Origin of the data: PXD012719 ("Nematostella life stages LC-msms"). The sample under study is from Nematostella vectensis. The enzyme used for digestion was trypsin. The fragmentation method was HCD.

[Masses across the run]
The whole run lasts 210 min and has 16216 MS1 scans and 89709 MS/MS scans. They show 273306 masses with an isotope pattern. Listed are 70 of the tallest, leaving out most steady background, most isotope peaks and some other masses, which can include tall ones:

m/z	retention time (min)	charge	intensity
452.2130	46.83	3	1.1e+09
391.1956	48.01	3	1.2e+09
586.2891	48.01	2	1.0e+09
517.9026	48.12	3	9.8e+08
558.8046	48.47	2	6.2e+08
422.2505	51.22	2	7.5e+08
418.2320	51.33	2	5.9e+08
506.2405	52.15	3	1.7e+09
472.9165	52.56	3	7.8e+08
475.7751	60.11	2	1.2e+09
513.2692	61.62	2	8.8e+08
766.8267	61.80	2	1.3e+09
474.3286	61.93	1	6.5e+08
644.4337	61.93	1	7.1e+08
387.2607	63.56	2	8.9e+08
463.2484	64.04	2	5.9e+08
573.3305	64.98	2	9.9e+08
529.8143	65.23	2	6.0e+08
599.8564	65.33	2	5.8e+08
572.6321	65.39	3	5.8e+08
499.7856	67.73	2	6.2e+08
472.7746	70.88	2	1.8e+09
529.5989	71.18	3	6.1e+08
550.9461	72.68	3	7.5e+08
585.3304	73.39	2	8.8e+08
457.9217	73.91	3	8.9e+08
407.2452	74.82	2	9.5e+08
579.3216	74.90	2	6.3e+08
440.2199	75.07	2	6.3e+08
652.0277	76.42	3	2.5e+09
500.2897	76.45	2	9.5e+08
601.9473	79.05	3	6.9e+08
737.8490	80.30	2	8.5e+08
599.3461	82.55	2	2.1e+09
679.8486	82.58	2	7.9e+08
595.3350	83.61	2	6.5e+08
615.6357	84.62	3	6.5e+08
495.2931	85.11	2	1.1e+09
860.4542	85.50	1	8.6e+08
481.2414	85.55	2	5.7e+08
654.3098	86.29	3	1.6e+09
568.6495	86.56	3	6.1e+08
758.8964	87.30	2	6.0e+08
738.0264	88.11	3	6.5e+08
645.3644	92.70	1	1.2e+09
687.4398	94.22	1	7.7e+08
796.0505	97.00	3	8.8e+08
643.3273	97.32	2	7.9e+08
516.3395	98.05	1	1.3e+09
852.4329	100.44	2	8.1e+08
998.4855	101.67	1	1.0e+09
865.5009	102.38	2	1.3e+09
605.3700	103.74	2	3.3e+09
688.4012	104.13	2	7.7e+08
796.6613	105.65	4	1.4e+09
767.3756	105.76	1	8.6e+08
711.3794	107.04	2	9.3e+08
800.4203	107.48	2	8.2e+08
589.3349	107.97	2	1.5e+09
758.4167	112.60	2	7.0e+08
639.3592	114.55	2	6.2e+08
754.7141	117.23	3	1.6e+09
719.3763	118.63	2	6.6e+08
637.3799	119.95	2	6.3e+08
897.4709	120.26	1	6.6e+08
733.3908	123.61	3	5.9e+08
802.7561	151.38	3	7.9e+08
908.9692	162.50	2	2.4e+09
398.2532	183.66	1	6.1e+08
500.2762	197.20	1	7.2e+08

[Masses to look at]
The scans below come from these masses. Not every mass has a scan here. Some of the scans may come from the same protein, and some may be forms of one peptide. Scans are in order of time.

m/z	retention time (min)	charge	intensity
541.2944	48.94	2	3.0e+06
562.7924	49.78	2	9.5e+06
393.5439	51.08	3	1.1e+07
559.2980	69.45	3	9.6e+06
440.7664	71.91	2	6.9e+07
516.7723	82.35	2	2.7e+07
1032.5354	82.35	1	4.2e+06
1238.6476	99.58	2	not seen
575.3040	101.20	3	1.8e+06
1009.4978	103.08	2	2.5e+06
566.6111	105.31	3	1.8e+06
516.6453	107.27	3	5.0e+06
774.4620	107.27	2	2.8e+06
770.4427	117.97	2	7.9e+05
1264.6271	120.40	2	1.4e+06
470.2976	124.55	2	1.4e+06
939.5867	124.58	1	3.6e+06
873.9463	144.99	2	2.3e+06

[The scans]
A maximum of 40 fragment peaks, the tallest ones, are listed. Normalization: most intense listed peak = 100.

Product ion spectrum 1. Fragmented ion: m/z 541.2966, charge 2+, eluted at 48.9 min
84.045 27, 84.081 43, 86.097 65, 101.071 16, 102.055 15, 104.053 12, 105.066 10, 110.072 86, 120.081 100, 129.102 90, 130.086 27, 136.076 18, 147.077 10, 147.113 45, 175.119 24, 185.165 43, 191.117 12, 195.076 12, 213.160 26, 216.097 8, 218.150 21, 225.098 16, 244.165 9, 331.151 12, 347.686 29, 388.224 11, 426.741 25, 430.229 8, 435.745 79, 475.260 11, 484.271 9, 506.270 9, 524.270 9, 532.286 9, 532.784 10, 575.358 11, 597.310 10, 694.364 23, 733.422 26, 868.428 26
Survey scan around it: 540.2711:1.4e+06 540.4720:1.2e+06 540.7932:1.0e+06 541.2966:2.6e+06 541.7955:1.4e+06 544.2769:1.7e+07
Interpreted peaks: y1 147.113; y2 218.150; y5 575.358; y7 733.422; y8 2+ 435.745; y9 2+ 484.271; y1-H2O 129.102; y1-NH3 130.086; y8-H2O 2+ 426.741; b2-NH3 195.076; b3-H2O 331.151; precursor-H2O 2+ 532.286; precursor-NH3 2+ 532.784; HS internal 225.098; imm(K-NH3) 84.081; imm(L/I) 86.097; imm(H) 110.072; imm(F) 120.081
Sequence: NPHSAPLFAK (fairly high)

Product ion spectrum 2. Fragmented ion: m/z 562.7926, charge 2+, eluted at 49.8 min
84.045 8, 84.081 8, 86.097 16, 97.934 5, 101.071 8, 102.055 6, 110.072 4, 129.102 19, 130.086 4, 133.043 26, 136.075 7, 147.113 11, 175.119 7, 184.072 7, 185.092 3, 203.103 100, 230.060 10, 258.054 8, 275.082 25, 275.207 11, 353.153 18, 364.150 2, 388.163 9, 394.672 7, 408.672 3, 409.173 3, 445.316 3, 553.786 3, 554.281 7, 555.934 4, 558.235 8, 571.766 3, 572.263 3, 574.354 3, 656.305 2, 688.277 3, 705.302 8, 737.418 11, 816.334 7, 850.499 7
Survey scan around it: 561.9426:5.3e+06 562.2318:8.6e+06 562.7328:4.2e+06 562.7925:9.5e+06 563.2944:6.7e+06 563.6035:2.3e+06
Interpreted peaks: y1 147.113; y2 275.207; y4 445.316; y5 574.354; y6 737.418; y7 850.499; b2 275.082; b3 388.163; y1-H2O 129.102; y1-NH3 130.086; b2-NH3 258.054; a1 133.043; precursor-H2O 2+ 553.786; precursor-NH3 2+ 554.281; YEA internal 364.150; imm(E-H2O) 84.045; imm(K-NH3) 84.081; imm(L/I) 86.097; imm(E) 102.055; imm(Y) 136.075
Sequence: C[+57.0215]NLYEAVKK (high)

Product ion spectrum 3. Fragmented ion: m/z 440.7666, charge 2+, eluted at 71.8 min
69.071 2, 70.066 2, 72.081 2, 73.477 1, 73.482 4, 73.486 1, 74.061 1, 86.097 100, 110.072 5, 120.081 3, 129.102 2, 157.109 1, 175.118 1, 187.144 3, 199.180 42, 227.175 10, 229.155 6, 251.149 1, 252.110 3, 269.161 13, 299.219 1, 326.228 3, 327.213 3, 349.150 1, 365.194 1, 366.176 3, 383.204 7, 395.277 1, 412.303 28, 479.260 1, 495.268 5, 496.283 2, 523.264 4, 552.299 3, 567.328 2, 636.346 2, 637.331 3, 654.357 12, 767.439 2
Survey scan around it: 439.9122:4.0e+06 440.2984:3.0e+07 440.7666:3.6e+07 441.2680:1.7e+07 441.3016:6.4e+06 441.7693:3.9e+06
Interpreted peaks: y2 269.161; y3 383.204; y4 496.283; y5 567.328; y6 654.357; y7 767.439; b2 227.175; y2-H2O 251.149; y3-H2O 365.194; y3-NH3 366.176; y4-NH3 479.260; y6-H2O 636.346; y6-NH3 637.331; a2 199.180; NH internal 252.110; imm(L/I) 86.097; imm(H) 110.072
Sequence: ILSAINHL (high)

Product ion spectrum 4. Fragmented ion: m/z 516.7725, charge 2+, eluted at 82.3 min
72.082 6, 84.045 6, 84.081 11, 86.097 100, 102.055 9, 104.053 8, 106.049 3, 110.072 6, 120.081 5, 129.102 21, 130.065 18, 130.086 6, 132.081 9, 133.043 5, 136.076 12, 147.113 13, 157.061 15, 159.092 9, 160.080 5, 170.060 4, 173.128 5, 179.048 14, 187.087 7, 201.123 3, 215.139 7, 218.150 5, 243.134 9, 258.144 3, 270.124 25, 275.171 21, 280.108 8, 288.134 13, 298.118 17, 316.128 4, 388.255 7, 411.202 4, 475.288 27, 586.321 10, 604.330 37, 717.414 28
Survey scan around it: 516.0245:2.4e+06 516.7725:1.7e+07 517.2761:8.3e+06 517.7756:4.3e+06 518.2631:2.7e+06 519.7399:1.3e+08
Interpreted peaks: y1 147.113; y2 218.150; y3 275.171; y4 388.255; y5 475.288; y6 604.330; y7 717.414; b2 316.128; y1-H2O 129.102; y1-NH3 130.086; y2-NH3 201.123; y3-NH3 258.144; y6-H2O 586.321; b2-H2O 298.118; b3-H2O 411.202; a1 102.055; a2 288.134; LE-CO internal 215.139; LE internal 243.134; imm(E-H2O) 84.045; imm(K-NH3) 84.081; imm(L/I) 86.097; imm(W) 159.092
Sequence: EWLESLGAK (high)

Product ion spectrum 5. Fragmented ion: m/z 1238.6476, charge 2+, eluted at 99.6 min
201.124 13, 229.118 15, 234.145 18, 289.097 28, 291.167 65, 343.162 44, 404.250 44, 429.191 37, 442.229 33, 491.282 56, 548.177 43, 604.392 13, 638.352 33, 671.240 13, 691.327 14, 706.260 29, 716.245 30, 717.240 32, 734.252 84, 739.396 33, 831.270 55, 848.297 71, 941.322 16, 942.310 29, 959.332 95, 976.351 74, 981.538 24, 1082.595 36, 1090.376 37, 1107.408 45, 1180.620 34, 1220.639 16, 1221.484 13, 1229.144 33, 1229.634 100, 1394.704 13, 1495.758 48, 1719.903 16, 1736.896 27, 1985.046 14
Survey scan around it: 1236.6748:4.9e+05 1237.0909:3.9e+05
Interpreted peaks: y2 234.145; y3 291.167; y4 404.250; y5 491.282; y6 638.352; y7 739.396; y16 1719.903; b2 229.118; b3 343.162; b4 442.229; b10 1082.595; b14 1495.758; b16 1736.896; a2 201.124; precursor-H2O 2+ 1229.144; precursor-NH3 2+ 1229.634
Sequence: DLNVQSVAVRPSNDQLTFSLGSK picked at isotope +1 (high)

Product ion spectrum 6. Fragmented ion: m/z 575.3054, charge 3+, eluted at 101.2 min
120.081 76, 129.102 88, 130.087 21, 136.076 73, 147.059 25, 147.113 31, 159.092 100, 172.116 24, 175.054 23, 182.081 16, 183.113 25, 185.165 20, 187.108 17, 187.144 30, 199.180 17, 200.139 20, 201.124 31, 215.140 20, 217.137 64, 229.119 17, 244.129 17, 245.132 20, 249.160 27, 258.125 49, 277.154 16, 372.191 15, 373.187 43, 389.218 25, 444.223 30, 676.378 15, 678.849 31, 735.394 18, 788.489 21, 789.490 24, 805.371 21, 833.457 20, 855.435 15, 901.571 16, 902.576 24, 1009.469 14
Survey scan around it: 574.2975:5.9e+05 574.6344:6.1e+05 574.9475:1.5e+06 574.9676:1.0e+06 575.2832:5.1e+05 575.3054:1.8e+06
Interpreted peaks: y1 147.113; y7 833.457; b2 245.132; y1-H2O 129.102; y1-NH3 130.087; y3-NH3 389.218; a2 217.137; imm(Y) 136.076
Sequence: MLYLQEIEALNMKK (low)

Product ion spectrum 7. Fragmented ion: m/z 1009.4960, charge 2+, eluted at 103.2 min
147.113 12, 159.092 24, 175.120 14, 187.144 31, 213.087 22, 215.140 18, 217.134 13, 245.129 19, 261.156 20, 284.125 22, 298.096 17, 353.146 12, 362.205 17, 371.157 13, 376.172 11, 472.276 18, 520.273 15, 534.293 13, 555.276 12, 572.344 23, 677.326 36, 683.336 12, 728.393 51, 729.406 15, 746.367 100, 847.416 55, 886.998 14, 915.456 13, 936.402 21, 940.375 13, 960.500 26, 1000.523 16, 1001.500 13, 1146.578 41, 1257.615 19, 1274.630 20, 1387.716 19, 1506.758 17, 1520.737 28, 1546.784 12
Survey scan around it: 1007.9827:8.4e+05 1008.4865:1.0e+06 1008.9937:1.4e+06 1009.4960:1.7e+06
Interpreted peaks: y1 147.113; y5 520.273; y7 746.367; y8 847.416; y9 960.500; y10 1146.578; y11 1274.630; y12 1387.716; y11-NH3 1257.615; PDA internal 284.125; SPDA internal 371.157; PDASAL internal 555.276; imm(W) 159.092
Sequence: TSPDASALQWLTPEQTSGK picked at isotope +1 (fairly high)

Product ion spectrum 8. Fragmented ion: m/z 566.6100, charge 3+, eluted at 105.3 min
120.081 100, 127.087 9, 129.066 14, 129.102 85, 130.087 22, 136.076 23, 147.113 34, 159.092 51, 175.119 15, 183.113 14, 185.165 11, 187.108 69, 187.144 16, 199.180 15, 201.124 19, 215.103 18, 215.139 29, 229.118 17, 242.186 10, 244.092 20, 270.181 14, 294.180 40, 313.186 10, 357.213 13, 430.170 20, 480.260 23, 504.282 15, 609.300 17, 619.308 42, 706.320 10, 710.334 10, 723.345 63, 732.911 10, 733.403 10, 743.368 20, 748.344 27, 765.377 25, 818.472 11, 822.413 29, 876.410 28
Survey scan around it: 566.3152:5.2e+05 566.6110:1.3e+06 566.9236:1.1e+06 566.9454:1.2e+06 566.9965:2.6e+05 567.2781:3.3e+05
Interpreted peaks: y1 147.113; y2 294.180; y3 480.260; y4 609.300; y5 723.345; y6 822.413; b2 242.186; b3 357.213; b4 504.282; b5 619.308; b6 748.344; b7 876.410; y1-H2O 129.102; y1-NH3 130.087; y5-NH3 706.320; LD-CO internal 201.124; LD internal 229.118; NE internal 244.092; NEW internal 430.170; imm(F) 120.081; imm(W) 159.092
Sequence: KLDFDEQVNEWFK (high)

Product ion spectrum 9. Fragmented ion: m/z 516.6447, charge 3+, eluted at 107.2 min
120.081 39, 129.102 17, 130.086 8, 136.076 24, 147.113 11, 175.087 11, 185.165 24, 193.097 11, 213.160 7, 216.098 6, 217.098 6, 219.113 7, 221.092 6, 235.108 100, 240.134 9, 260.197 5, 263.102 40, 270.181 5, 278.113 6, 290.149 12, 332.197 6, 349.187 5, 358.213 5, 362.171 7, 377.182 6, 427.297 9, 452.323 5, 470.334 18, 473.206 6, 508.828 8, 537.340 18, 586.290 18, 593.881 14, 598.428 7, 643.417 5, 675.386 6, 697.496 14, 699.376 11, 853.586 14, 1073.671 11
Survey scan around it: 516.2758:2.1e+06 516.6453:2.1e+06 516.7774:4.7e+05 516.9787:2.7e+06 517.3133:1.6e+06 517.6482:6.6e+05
Interpreted peaks: y1 147.113; y2 260.197; y4 470.334; y5 598.428; y6 697.496; y8 853.586; y8 2+ 427.297; y9 2+ 508.828; y10 1073.671; y10 2+ 537.340; y11 2+ 593.881; y12 2+ 643.417; b2 263.102; b3 362.171; y1-H2O 129.102; y1-NH3 130.086; y4-H2O 452.323; a2 235.108; VI-CO internal 185.165; GY-CO internal 193.097; VI internal 213.160; GY internal 221.092; VIG internal 270.181; GYG internal 278.113; GYGV internal 377.182; imm(F) 120.081; imm(Y) 136.076
Sequence: DFVIGYGVVKPLLK (high)

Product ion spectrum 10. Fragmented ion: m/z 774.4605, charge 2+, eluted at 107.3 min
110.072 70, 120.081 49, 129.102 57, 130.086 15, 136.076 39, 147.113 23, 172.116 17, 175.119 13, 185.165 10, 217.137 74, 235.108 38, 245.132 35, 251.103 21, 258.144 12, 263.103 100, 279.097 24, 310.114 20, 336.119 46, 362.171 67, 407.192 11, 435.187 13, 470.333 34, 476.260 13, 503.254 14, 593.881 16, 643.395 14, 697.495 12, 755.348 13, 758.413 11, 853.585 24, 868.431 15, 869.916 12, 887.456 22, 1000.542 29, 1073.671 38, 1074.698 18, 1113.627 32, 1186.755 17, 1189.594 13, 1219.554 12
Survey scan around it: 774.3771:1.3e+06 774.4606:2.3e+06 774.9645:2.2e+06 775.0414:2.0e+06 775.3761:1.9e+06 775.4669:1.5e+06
The same neutral mass as scan 9, in a different charge state and at about the same time. Recurring here: scan 9's b2, b3, y1, y4, y6, y8, y10 and y11 2+.
Interpreted peaks: y1 147.113; y4 470.333; y6 697.495; y8 853.585; y10 1073.671; y11 1186.755; y11 2+ 593.881; b2 263.103; b3 362.171; y1-H2O 129.102; y1-NH3 130.086; a2 235.108; imm(F) 120.081; imm(Y) 136.076
Sequence: DFVIGYGVVKPLLK (high)

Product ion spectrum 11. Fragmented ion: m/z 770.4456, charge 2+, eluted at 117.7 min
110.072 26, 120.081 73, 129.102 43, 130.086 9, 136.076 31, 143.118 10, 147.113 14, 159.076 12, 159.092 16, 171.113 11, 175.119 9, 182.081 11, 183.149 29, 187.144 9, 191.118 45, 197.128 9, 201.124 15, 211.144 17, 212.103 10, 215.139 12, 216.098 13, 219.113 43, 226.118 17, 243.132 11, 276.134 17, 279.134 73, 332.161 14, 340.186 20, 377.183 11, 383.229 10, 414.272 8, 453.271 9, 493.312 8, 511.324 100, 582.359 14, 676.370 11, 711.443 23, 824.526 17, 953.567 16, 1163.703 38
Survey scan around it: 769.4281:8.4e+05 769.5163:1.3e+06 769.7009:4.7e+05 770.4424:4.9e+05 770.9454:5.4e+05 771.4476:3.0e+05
Interpreted peaks: y1 147.113; y4 414.272; y5 511.324; y7 711.443; y8 824.526; y9 953.567; y11 1163.703; y11 2+ 582.359; b2 219.113; b3 276.134; b4 377.183; y1-H2O 129.102; y1-NH3 130.086; a2 191.118; GL-CO internal 143.118; GT internal 159.076; GL internal 171.113; PL-CO internal 183.149; IS internal 201.124; PL internal 211.144; LE-CO internal 215.139; LE internal 243.132; PLE internal 340.186; PLEI internal 453.271; imm(F) 120.081
Sequence: AFGTPLEISLPPGLK (high)

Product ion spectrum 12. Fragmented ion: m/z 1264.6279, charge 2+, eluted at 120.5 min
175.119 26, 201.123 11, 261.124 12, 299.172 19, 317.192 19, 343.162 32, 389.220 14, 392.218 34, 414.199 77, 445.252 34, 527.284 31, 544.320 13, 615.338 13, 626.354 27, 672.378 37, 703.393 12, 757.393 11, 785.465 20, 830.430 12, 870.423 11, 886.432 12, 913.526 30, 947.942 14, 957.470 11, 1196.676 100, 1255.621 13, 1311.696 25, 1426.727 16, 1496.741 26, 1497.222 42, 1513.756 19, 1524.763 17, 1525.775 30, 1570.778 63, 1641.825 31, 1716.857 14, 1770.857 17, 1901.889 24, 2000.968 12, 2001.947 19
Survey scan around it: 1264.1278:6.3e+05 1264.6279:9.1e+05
Interpreted peaks: y1 175.119; y3 317.192; y4 445.252; y5 544.320; y7 672.378; y8 785.465; y9 913.526; y12 1196.676; y13 1311.696; y14 1426.727; y15 1513.756; y16 1570.778; y17 1641.825; y18 1770.857; y19 1901.889; y20 2000.968; b3 343.162; b4 414.199; b5 527.284; b6 626.354; b7 757.393; b8 886.432; b9 957.470; y15-NH3 1496.741; a2 201.123; precursor-NH3 2+ 1255.621; LNA internal 299.172
Sequence: DLNAIVMEAGSDDPSVQLGAVQAAR picked at isotope +1 (high)

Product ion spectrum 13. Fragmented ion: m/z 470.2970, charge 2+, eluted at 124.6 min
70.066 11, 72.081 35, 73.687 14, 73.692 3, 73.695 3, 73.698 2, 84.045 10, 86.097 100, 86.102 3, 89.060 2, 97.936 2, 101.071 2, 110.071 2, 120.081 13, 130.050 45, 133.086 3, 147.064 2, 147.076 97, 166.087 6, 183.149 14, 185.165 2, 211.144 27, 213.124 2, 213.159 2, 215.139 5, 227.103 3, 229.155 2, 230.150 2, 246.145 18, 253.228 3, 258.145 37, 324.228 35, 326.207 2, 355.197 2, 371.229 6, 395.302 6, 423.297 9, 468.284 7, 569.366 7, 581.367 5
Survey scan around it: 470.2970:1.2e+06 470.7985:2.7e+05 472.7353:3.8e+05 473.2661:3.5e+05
Interpreted peaks: y1 147.076; y2 246.145; y5 569.366; b3 258.145; b4 371.229; b5 468.284; b6 581.367; y1-NH3 130.050; a3 230.150; LP-CO internal 183.149; LV-CO internal 185.165; LP internal 211.144; LV internal 213.159; ILP internal 324.228; PILV internal 423.297; imm(P) 70.066; imm(V) 72.081; imm(Q-NH3) 84.045; imm(L/I) 86.097; imm(Q) 101.071
Sequence: SGILPILVQ (high)

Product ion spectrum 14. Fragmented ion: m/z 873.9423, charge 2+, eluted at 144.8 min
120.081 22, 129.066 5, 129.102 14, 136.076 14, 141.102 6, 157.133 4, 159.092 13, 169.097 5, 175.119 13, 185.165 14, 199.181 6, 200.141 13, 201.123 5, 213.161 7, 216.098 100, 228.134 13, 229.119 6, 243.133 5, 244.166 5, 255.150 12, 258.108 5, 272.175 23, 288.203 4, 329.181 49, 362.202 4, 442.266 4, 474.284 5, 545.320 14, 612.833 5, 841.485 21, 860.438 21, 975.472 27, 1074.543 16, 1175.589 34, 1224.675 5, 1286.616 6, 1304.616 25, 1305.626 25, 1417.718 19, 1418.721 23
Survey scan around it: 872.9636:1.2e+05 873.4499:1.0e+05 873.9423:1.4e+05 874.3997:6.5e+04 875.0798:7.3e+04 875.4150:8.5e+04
Interpreted peaks: y1 175.119; y2 288.203; y3 474.284; y4 545.320; y6 860.438; y7 975.472; y8 1074.543; y9 1175.589; y10 1304.616; y11 1417.718; b2 216.098; b3 329.181; b4 442.266; y10-H2O 1286.616; NI-CO internal 200.141; TV internal 201.123; NI internal 228.134; LE internal 243.133; imm(W) 159.092; y10 M+1 1305.626; y11 M+1 1418.721
Sequence: TNILETVDWEAWLR picked at isotope +1 (fairly high)

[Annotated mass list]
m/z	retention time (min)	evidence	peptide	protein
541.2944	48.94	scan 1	NPHSAPLFAK	Hsp70-interacting protein N-terminal domain-containing protein (A7RFM8)
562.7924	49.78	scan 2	C[+57.0215]NLYEAVKK	Uncharacterized protein (A7SGM0)
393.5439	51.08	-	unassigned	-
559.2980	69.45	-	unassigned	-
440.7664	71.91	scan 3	ILSAINHL	Uncharacterized protein (A7SGM0)
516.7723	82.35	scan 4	EWLESLGAK	Hsp70-interacting protein N-terminal domain-containing protein (A7RFM8)
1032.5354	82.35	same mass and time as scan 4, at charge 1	EWLESLGAK	Hsp70-interacting protein N-terminal domain-containing protein (A7RFM8)
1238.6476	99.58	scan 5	DLNVQSVAVRPSNDQLTFSLGSK picked at isotope +1	Leukotriene A(4) hydrolase (A7SS27)
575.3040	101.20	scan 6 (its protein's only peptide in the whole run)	MLYLQEIEALNMKK (uncertain)	UCH37-like C-terminal domain-containing protein (A7SEQ2), if the peptide is right (rests on one peptide)
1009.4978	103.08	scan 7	TSPDASALQWLTPEQTSGK picked at isotope +1	Leukotriene A(4) hydrolase (A7SS27)
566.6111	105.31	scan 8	KLDFDEQVNEWFK	Hsp70-interacting protein N-terminal domain-containing protein (A7RFM8)
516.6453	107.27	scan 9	DFVIGYGVVKPLLK	IBB domain-containing protein (A7SWI7)
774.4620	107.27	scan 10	DFVIGYGVVKPLLK	IBB domain-containing protein (A7SWI7)
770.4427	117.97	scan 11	AFGTPLEISLPPGLK	Leukotriene A(4) hydrolase (A7SS27)
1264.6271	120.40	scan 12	DLNAIVMEAGSDDPSVQLGAVQAAR picked at isotope +1	IBB domain-containing protein (A7SWI7)
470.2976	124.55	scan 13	SGILPILVQ	IBB domain-containing protein (A7SWI7)
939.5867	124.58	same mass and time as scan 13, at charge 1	SGILPILVQ	IBB domain-containing protein (A7SWI7)
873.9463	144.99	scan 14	TNILETVDWEAWLR picked at isotope +1	Leukotriene A(4) hydrolase (A7SS27)

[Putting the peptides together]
- Scans 1, 4 and 8: 3 peptides of Hsp70-interacting protein N-terminal domain-containing protein (NEMVEDRAFT_v1g79755, A7RFM8). These scans cover residues 38-46, 137-146 and 203-215 of its 238 residues.
- Scans 2 and 3: 2 peptides of Uncharacterized protein (NEMVEDRAFT_v1g245153, A7SGM0). These scans cover residues 136-143 and 178-186 of its 363 residues.
- Scans 5, 7, 11 and 14: 4 peptides of Leukotriene A(4) hydrolase (NEMVEDRAFT_v1g247046, A7SS27). These scans cover residues 55-77, 80-94, 107-125 and 435-448 of its 614 residues.
- Scans 9, 10, 12 and 13: 3 peptides of IBB domain-containing protein (NEMVEDRAFT_v1g194278, A7SWI7). These scans cover residues 65-89, 106-114 and 186-199 of its 408 residues.